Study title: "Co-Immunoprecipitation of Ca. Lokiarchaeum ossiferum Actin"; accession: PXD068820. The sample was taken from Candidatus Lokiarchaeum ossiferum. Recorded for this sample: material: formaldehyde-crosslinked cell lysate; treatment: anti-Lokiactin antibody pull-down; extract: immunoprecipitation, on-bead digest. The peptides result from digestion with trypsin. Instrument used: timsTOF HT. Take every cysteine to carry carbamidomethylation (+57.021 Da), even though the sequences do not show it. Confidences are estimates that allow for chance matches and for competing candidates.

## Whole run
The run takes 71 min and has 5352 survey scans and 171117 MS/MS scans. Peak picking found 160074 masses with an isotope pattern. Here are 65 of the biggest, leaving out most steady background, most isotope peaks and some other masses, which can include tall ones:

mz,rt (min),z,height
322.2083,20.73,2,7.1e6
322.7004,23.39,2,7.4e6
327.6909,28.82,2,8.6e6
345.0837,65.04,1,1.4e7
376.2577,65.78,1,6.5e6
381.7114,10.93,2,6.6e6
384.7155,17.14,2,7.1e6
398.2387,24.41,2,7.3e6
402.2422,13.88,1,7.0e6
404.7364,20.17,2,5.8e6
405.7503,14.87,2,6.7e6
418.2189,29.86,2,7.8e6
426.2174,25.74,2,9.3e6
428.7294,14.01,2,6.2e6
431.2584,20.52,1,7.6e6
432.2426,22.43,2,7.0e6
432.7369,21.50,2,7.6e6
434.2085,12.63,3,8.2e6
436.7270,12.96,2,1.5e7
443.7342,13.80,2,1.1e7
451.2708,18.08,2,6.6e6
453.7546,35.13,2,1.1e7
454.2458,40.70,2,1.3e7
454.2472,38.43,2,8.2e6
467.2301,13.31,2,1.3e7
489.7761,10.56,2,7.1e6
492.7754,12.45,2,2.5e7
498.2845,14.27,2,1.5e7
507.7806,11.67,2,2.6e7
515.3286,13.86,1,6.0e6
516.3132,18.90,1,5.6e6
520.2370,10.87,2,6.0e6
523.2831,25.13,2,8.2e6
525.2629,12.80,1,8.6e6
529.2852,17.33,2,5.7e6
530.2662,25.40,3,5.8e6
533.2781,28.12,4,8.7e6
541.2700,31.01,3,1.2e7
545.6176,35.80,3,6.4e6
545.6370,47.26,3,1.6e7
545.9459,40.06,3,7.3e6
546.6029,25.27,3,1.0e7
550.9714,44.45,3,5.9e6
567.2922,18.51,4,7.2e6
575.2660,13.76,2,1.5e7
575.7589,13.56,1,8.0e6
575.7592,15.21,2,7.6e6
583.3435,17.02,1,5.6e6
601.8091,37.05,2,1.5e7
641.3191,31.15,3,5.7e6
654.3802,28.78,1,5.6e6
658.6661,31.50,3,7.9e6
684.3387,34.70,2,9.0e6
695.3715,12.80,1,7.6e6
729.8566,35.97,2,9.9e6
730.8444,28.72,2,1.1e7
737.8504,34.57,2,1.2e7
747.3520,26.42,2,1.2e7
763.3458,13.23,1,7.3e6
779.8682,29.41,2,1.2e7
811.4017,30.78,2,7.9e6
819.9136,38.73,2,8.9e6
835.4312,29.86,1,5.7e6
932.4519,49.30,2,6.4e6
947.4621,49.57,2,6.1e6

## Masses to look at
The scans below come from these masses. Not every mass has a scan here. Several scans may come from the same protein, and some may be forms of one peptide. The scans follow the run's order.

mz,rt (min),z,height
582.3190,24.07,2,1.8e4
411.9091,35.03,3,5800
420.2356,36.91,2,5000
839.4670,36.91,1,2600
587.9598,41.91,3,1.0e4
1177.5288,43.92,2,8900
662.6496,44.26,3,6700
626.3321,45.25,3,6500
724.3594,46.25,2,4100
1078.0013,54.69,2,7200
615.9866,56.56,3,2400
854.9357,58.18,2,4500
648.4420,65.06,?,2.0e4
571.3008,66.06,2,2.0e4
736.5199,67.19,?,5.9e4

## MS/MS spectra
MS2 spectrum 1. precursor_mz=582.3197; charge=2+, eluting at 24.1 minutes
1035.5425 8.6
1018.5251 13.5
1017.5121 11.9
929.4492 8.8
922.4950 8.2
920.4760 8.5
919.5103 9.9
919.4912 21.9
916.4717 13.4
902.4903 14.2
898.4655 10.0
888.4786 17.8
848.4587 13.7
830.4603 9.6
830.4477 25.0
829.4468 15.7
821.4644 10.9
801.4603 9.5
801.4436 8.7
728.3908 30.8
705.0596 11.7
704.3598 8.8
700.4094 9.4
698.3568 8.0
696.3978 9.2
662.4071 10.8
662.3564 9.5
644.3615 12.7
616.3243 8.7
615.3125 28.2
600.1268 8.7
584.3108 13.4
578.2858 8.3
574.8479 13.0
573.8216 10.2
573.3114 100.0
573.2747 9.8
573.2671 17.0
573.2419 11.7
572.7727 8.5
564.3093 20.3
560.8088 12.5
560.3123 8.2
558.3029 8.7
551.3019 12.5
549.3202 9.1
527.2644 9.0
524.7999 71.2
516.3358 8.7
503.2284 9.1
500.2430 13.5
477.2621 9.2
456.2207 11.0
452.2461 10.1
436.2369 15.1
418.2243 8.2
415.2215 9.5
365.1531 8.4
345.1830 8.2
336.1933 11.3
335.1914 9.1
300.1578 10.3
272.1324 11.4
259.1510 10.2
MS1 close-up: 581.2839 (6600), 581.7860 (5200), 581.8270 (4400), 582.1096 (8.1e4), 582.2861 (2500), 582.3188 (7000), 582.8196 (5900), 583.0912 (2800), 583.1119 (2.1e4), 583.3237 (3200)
Sequence: DRTELLTSTK
Reliability: secure
Labelled peaks: 335.1914 (y3 +STK), 436.2369 (y4 +T), 549.3202 (y5 +L), 662.4071 (y6 +L), 524.7999 (y9(2+) +RTE), 272.1324 (b2 +DR), 615.3125 (b5 +TEL), 728.3908 (b6 +L), 829.4468 (b7 +T), 415.2215 (b7(2+)), 916.4717 (b8 +S), 1017.5121 (b9 +T), 418.2243 (y4-H2O), 898.4655 (b8-H2O), 345.1830 (a3), 801.4436 (a7), 888.4786 (a8), 573.3114 (prec-H2O(2+))

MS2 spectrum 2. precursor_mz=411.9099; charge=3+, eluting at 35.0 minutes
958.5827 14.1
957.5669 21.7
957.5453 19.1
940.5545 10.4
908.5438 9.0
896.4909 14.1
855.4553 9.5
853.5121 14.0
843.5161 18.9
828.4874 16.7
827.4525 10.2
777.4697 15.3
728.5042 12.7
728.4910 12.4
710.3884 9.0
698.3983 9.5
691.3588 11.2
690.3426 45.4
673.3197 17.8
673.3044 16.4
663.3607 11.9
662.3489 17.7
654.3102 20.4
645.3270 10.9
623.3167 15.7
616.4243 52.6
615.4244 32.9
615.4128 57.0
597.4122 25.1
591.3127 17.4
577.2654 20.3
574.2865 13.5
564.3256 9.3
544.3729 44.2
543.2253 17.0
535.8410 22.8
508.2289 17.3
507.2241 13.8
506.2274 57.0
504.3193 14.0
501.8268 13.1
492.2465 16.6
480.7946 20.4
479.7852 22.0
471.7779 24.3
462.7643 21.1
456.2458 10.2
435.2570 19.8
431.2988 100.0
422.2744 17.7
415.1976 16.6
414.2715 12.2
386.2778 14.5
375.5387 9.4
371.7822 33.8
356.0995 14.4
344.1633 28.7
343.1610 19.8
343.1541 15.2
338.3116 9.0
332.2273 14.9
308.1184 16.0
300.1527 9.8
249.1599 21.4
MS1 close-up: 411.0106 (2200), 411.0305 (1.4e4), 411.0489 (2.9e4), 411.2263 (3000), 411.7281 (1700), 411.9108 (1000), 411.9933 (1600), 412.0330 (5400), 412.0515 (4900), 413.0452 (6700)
Sequence: YINDLAIVGKK
Reliability: secure
Labelled peaks: 332.2273 (y3 +GKK), 431.2988 (y4 +V), 544.3729 (y5 +I), 615.4244 (y6 +A), 728.5042 (y7 +L), 843.5161 (y8 +D), 422.2744 (y8(2+)), 957.5669 (y9 +N), 535.8410 (y10(2+) +I), 506.2274 (b4), 690.3426 (b6 +LA), 414.2715 (y4-NH3), 940.5545 (y9-NH3), 673.3197 (b6-NH3), 249.1599 (a2), 662.3489 (a6), 343.1610 (int IND), 456.2458 (int INDL)

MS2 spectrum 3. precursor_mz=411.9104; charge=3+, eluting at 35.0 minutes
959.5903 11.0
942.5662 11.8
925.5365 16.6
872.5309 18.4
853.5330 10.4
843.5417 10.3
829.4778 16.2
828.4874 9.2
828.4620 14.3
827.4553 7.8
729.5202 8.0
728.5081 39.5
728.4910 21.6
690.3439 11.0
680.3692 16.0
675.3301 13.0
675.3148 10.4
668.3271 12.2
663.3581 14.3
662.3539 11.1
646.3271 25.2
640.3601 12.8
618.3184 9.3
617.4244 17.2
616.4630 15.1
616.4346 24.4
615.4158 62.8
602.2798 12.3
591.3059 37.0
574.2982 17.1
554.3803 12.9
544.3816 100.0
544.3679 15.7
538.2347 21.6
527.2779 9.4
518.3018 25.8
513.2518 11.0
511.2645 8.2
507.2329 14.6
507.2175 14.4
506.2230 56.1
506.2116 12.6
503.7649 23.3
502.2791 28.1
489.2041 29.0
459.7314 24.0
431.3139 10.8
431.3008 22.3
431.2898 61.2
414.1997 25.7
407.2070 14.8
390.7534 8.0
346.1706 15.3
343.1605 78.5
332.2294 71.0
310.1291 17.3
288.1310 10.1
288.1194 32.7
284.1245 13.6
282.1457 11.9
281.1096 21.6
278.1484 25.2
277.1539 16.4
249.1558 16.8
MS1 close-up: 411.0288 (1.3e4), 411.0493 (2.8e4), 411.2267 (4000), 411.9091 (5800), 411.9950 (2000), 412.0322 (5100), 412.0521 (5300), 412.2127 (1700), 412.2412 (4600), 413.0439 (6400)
Same precursor as scan 2 and at about the same time. Shared peaks include that scan's b4, b6, y3, y4, y5, y6 and y7.
Sequence: YINDLAIVGKK
Reliability: secure
Labelled peaks: 332.2294 (y3 +GKK), 431.3008 (y4 +V), 544.3816 (y5 +I), 615.4158 (y6 +A), 728.5081 (y7 +L), 843.5417 (y8 +D), 277.1539 (b2 +YI), 506.2230 (b4 +ND), 690.3439 (b6 +LA), 489.2041 (b4-NH3), 602.2798 (b5-NH3), 249.1558 (a2), 662.3539 (a6), 343.1605 (int IND), 414.1997 (int NDLA)

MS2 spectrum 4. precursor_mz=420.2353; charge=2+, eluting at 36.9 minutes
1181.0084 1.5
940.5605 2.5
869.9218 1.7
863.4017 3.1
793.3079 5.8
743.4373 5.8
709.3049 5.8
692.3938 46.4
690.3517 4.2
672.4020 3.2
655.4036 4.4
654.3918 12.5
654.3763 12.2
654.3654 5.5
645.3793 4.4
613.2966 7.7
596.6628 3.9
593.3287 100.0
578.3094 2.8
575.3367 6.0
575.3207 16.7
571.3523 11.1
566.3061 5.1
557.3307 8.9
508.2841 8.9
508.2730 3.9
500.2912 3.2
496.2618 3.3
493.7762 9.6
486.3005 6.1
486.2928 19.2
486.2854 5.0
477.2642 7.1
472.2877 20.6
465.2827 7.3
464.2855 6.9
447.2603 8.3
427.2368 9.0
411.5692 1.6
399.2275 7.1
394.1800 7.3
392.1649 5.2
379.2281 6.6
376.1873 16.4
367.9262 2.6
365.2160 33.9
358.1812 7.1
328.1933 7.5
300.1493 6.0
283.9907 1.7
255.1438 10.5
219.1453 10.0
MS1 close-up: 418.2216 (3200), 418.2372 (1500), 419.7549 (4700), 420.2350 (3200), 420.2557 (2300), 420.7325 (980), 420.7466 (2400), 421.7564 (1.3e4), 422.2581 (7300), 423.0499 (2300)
Sequence: FVEVFAK
Reliability: secure
Labelled peaks: 365.2160 (y3 +FAK), 464.2855 (y4 +V), 593.3287 (y5 +E), 692.3938 (y6 +V), 376.1873 (b3 +FVE), 447.2603 (y4-NH3), 575.3207 (y5-H2O), 358.1812 (b3-H2O), 219.1453 (a2)

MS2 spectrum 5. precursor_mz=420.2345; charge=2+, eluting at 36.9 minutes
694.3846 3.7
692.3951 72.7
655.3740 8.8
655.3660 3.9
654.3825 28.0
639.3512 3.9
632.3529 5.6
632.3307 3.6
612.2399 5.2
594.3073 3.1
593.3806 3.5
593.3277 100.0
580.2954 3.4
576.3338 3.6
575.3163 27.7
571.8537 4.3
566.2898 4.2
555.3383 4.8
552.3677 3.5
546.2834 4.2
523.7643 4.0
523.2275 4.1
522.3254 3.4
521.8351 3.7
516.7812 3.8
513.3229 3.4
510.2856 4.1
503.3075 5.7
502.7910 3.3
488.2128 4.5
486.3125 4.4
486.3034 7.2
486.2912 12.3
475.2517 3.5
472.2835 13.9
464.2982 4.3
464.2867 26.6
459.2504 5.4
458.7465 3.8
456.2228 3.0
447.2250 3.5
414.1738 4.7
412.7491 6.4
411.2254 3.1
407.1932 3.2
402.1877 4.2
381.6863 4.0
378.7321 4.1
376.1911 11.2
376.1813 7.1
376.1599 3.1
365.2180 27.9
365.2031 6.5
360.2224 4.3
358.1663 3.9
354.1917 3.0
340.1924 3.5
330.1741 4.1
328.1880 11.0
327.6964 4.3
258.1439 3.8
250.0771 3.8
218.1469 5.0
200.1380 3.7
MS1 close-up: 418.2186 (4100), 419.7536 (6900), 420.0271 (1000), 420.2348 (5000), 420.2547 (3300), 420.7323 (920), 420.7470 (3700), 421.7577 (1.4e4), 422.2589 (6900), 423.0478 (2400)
The same precursor as scan 4 and at about the same time. The peaks in common include scan 4's b3, y3, y4, y5 and y6.
Sequence: FVEVFAK
Reliability: secure
Labelled peaks: 218.1469 (y2 +AK), 365.2180 (y3 +F), 464.2867 (y4 +V), 593.3277 (y5 +E), 692.3951 (y6 +V), 376.1911 (b3 +FVE), 475.2517 (b4 +V), 200.1380 (y2-H2O), 575.3163 (y5-H2O), 411.2254 (prec-H2O(2+)), 328.1880 (int VEV), 447.2250 (int EVFA)

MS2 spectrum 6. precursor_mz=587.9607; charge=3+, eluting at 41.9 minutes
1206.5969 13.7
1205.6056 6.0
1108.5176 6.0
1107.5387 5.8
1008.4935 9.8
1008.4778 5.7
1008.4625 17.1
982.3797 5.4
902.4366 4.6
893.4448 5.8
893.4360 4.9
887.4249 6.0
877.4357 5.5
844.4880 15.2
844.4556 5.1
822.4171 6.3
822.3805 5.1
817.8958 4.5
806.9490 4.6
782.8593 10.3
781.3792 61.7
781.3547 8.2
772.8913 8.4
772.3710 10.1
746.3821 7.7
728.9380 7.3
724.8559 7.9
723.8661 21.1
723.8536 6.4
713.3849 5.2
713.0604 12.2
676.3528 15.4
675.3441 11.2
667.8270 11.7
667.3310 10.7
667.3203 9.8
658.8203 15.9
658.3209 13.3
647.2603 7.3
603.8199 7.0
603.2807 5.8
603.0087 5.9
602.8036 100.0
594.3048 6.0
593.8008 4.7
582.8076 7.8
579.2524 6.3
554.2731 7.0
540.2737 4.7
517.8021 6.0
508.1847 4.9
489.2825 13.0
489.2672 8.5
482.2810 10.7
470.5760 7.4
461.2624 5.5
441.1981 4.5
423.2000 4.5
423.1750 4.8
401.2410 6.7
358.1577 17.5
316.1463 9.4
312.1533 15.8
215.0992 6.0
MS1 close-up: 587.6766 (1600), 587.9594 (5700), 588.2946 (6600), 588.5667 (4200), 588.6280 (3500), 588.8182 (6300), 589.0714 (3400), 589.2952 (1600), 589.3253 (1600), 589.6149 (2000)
Sequence: TVDLEPVDAFGEREGK
Reliability: secure
Labelled peaks: 489.2825 (y4), 675.3441 (y6 +GE), 822.4171 (y7 +F), 893.4448 (y8 +A), 1008.4778 (y9 +D), 1107.5387 (y10 +V), 554.2731 (y10(2+)), 602.8036 (y11(2+) +P), 667.3203 (y12(2+) +E), 723.8661 (y13(2+) +L), 781.3792 (y14(2+) +D), 316.1463 (b3 +TVD), 658.3209 (y6-NH3), 593.8008 (y11-H2O(2+)), 658.8203 (y12-NH3(2+)), 772.3710 (y14-H2O(2+)), 540.2737 (b5-H2O), 312.1533 (int PVD), 441.1981 (int EPVD), 594.3048 (y11-H2O(2+) iso1), 667.8270 (y12(2+) iso1)

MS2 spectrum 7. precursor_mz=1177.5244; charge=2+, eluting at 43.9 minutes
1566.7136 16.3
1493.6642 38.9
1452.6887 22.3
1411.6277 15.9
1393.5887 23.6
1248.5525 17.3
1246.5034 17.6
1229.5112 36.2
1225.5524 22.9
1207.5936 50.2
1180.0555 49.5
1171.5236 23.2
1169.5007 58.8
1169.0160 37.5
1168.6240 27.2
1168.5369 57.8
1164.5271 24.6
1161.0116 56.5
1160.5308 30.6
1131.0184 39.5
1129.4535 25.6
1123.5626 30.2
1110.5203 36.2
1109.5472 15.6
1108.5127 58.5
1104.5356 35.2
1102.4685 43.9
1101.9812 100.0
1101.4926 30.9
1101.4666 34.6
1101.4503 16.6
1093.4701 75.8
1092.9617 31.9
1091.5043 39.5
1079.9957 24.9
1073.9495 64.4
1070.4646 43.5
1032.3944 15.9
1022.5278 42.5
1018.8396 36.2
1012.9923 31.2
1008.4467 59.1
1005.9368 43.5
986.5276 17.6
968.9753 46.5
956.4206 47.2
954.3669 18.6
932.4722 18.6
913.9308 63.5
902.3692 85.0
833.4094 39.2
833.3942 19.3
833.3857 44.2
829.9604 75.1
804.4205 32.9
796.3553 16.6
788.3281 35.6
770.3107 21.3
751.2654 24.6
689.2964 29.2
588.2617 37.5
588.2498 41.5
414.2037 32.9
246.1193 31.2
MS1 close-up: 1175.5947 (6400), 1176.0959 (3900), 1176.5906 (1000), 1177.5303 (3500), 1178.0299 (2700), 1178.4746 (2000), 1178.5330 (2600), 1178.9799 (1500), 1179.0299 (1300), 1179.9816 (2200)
Sequence: TLEEDEANNMVFQASNVEDAK
Reliability: probable
Labelled peaks: 833.3942 (y8), 1108.5127 (y10 +FQ), 1207.5936 (y11 +V), 1452.6887 (y13 +NM), 1566.7136 (y14 +N), 1005.9368 (y18(2+)), 1070.4646 (y19(2+) +E), 588.2498 (b5), 788.3281 (b7 +EA), 902.3692 (b8 +N), 1393.5887 (b12), 1091.5043 (y10-NH3), 770.3107 (b7-H2O), 1129.4535 (b10-H2O), 1169.0160 (prec-NH3(2+))

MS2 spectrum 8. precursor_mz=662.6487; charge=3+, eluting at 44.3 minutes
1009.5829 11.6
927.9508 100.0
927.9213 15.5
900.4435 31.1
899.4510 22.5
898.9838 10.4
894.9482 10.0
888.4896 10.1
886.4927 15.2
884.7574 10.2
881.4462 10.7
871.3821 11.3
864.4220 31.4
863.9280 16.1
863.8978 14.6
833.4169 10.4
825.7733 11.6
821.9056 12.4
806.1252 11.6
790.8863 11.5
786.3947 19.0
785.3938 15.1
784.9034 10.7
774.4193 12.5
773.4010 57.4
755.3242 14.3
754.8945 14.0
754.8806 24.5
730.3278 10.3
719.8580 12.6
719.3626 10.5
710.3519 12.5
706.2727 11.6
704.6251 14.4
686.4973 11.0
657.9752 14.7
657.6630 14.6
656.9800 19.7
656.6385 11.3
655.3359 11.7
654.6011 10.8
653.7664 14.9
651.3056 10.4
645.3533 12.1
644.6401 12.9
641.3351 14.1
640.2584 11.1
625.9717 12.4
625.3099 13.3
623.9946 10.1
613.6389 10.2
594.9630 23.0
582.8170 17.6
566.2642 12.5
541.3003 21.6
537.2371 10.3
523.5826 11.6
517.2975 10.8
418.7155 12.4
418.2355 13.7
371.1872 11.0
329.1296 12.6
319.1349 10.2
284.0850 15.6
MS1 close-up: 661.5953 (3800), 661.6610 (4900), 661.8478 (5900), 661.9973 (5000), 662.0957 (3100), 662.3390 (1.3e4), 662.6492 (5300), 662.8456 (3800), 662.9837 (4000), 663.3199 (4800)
Sequence: MGASMDLQEHLPDVDTVK
Reliability: probable
Labelled peaks: 773.4010 (y7), 886.4927 (y8 +L), 754.8806 (y13(2+)), 863.9280 (y15(2+) +SM), 899.4510 (y16(2+) +A), 927.9508 (y17(2+) +G), 329.1296 (b4-H2O), 656.6385 (prec-H2O(3+)), 656.9800 (prec-NH3(3+)), 864.4220 (y15(2+) iso1)

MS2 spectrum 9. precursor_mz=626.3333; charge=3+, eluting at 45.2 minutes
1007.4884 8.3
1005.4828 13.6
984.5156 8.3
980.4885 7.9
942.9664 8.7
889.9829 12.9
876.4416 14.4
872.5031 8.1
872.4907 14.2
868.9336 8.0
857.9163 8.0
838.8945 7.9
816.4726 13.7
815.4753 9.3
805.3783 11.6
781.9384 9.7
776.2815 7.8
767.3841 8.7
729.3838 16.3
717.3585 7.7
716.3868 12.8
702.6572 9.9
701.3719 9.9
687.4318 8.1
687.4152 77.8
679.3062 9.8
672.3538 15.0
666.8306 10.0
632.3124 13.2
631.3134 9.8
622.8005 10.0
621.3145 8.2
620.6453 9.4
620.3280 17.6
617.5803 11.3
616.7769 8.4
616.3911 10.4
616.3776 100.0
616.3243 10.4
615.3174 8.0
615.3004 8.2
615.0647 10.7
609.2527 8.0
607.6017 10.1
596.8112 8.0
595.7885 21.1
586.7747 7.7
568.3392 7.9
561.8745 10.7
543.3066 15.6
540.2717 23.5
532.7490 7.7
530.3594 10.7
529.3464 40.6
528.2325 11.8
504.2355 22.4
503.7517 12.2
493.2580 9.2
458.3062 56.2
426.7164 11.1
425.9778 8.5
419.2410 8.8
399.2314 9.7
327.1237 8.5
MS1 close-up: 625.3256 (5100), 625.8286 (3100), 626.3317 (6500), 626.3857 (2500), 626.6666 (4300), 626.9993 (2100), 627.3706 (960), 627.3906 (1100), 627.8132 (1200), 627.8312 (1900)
Sequence: VTDKVEGFEGQASALLGR
Reliability: secure
Labelled peaks: 458.3062 (y4), 529.3464 (y5 +A), 616.3776 (y6 +S), 687.4152 (y7 +A), 815.4753 (y8 +Q), 872.4907 (y9 +G), 717.3585 (y14(2+)), 543.3066 (b5), 672.3538 (b6 +E), 729.3838 (b7 +G), 876.4416 (b8 +F), 1005.4828 (b9 +E), 595.7885 (b11(2+) +GQ), 631.3134 (b12(2+) +A), 399.2314 (y8-H2O(2+)), 984.5156 (y10-NH3), 586.7747 (b11-H2O(2+)), 622.8005 (b12-NH3(2+)), 620.3280 (prec-H2O(3+)), 620.6453 (prec-NH3(3+))

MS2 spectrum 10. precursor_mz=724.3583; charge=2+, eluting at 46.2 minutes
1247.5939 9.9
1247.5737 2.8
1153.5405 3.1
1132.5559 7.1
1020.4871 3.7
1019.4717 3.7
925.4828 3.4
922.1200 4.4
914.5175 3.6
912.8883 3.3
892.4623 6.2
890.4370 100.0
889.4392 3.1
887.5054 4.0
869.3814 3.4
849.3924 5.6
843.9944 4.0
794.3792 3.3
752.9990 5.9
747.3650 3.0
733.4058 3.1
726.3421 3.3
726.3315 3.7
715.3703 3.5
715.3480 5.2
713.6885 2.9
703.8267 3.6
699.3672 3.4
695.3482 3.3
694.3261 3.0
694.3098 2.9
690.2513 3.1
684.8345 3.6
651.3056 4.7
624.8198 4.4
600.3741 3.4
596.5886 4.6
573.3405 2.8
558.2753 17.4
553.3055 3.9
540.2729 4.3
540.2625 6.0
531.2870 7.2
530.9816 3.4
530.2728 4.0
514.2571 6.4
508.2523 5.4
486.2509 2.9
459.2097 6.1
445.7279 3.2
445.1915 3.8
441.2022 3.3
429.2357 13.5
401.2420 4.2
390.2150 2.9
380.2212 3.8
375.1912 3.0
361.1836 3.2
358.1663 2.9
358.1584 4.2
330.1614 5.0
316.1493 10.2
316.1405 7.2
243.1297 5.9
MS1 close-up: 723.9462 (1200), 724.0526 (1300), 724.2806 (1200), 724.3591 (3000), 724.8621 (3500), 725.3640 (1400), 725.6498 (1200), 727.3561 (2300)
Relative to scan 6, this peptide measures about 314.16 Da lighter. The peaks in common include that scan's b3. Shifted by that mass, divided by the ion's charge: that scan's y6 to 361.1836 (y3 here), y7 to 508.2523 (y4 here), y9 to 694.3098 (y6 here), y11(2+) to 445.7279 (y8(2+) here).
Sequence: TVDLEPVDAFGER
Reliability: secure
Labelled peaks: 361.1836 (y3 +GER), 508.2523 (y4 +F), 694.3098 (y6 +DA), 890.4370 (y8 +PV), 445.7279 (y8(2+)), 1019.4717 (y9 +E), 1132.5559 (y10 +L), 1247.5939 (y11 +D), 316.1493 (b3 +TVD), 429.2357 (b4 +L), 558.2753 (b5 +E), 540.2625 (b5-H2O), 401.2420 (a4), 715.3480 (prec-H2O(2+)), 358.1584 (int DLE)

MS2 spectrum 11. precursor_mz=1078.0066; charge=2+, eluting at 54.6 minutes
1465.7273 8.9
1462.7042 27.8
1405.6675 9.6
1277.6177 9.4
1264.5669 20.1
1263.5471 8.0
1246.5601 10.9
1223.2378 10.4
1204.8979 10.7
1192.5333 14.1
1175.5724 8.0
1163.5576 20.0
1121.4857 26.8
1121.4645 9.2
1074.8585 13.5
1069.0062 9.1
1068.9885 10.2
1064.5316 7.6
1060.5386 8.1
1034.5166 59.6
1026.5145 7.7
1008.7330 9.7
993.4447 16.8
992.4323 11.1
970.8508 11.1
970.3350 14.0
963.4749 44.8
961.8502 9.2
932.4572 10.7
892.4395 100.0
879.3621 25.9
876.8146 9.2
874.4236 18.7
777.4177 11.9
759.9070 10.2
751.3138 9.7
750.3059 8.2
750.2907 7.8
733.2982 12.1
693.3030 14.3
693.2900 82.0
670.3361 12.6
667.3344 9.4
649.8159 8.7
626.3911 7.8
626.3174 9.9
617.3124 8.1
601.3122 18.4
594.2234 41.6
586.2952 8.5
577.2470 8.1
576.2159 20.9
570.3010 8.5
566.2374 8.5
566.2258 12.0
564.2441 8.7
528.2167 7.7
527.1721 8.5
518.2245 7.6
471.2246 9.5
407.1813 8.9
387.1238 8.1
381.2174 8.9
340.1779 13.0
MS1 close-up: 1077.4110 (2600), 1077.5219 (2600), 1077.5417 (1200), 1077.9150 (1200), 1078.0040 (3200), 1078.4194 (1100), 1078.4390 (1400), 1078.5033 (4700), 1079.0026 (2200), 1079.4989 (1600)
Sequence: EMDFAVGELEAAPEDAVAYK
Reliability: probable
Labelled peaks: 381.2174 (y3 +AYK), 892.4395 (y8), 963.4749 (y9 +A), 1034.5166 (y10 +A), 1163.5576 (y11 +E), 1405.6675 (y13 +EL), 1462.7042 (y14 +G), 594.2234 (b5), 693.2900 (b6 +V), 750.3059 (b7 +G), 879.3621 (b8 +E), 992.4323 (b9 +L), 1121.4857 (b10 +E), 1192.5333 (b11 +A), 1263.5471 (b12 +A), 874.4236 (y8-H2O), 576.2159 (b5-H2O), 566.2258 (a5), 1068.9885 (prec-H2O(2+))

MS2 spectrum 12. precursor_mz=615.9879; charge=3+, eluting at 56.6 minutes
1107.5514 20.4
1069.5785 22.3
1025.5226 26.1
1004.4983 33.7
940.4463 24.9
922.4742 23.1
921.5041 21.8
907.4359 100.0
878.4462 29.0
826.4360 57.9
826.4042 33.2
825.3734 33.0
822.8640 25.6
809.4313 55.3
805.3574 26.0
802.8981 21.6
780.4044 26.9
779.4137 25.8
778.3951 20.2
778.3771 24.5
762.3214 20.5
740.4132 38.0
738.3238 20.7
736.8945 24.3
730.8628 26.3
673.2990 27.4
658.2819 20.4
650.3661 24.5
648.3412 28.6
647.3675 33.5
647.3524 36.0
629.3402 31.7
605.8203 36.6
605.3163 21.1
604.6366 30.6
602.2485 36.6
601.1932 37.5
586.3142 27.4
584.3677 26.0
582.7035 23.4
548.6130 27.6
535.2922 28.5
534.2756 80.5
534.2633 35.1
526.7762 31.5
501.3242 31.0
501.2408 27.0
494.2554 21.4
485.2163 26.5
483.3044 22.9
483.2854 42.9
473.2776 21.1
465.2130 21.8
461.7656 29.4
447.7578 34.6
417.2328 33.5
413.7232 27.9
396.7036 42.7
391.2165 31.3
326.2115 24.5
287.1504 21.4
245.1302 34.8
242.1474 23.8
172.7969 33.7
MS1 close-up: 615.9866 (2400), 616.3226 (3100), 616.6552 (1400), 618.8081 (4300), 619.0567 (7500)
Sequence: LQQLQQSLEMIMQQK
Reliability: secure
Labelled peaks: 534.2756 (y4), 647.3524 (y5 +I), 778.3951 (y6 +M), 907.4359 (y7 +E), 1107.5514 (y9 +SL), 802.8981 (y13(2+)), 242.1474 (b2 +LQ), 483.2854 (b4 +QL), 826.4360 (b7 +QQS), 809.4313 (b7-NH3), 921.5041 (b8-H2O)

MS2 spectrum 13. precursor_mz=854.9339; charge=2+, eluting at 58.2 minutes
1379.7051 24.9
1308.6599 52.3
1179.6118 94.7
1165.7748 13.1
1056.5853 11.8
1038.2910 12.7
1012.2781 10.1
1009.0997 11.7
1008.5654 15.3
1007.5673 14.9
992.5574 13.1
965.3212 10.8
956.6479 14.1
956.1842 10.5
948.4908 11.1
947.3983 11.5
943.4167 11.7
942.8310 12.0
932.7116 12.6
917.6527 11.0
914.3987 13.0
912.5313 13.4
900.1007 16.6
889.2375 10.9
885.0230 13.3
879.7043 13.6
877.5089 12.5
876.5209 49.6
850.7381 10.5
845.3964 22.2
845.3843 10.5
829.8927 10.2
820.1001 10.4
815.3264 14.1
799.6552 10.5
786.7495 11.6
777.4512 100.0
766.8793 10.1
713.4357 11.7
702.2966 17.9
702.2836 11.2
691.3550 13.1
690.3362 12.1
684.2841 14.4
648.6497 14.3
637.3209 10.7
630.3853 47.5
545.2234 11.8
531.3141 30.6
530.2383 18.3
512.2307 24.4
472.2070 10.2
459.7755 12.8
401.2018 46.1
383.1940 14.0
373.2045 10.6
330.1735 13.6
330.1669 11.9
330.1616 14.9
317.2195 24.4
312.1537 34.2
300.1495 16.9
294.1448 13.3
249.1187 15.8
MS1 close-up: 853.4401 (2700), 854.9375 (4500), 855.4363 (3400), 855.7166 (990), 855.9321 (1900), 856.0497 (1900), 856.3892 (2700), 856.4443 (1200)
Sequence: ETVAEGDMVFVDVLGK
Reliability: secure
Labelled peaks: 317.2195 (y3 +LGK), 531.3141 (y5 +DV), 630.3853 (y6 +V), 777.4512 (y7 +F), 876.5209 (y8 +V), 1007.5673 (y9 +M), 1179.6118 (y11 +GD), 1308.6599 (y12 +E), 1379.7051 (y13 +A), 330.1669 (b3 +ETV), 401.2018 (b4 +A), 702.2966 (b7 +EGD), 312.1537 (b3-H2O), 383.1940 (b4-H2O), 512.2307 (b5-H2O), 684.2841 (b7-H2O), 815.3264 (b8-H2O), 914.3987 (b9-H2O), 1008.5654 (y9 iso1)

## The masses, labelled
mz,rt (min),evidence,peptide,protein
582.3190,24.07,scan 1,DRTELLTSTK,pfdB
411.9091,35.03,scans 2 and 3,YINDLAIVGKK,peptidylprolyl isomerase (A0ABY6HVI2)
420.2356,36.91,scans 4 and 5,FVEVFAK,peptidylprolyl isomerase (A0ABY6HVI2)
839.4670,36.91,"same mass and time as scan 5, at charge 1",FVEVFAK,peptidylprolyl isomerase (A0ABY6HVI2)
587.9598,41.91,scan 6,TVDLEPVDAFGEREGK,peptidylprolyl isomerase (A0ABY6HVI2)
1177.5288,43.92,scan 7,TLEEDEANNMVFQASNVEDAK,peptidylprolyl isomerase (A0ABY6HVI2)
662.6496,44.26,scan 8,MGASMDLQEHLPDVDTVK,peptidylprolyl isomerase (A0ABY6HVI2)
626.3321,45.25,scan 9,VTDKVEGFEGQASALLGR,peptidylprolyl isomerase (A0ABY6HVI2)
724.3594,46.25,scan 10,TVDLEPVDAFGER,peptidylprolyl isomerase (A0ABY6HVI2)
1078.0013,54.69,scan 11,EMDFAVGELEAAPEDAVAYK,pfdB
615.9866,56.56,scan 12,LQQLQQSLEMIMQQK,pfdB
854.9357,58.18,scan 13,ETVAEGDMVFVDVLGK,peptidylprolyl isomerase (A0ABY6HVI2)
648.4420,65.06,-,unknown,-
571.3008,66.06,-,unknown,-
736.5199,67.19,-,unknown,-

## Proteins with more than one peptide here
- Scans 1, 11 and 12: 3 peptides of Prefoldin subunit beta (pfdB, A0ABY6HU41). These scans cover residues 18-32, 41-60 and 70-79 of its 120 residues.
- Scans 2, 3, 4, 5, 6, 7, 8, 9, 10 and 13: 8 peptides of peptidylprolyl isomerase (NEF87_003691, A0ABY6HVI2). These scans cover residues 42-78, 91-101, 123-138, 200-217 and 263-287 of its 309 residues.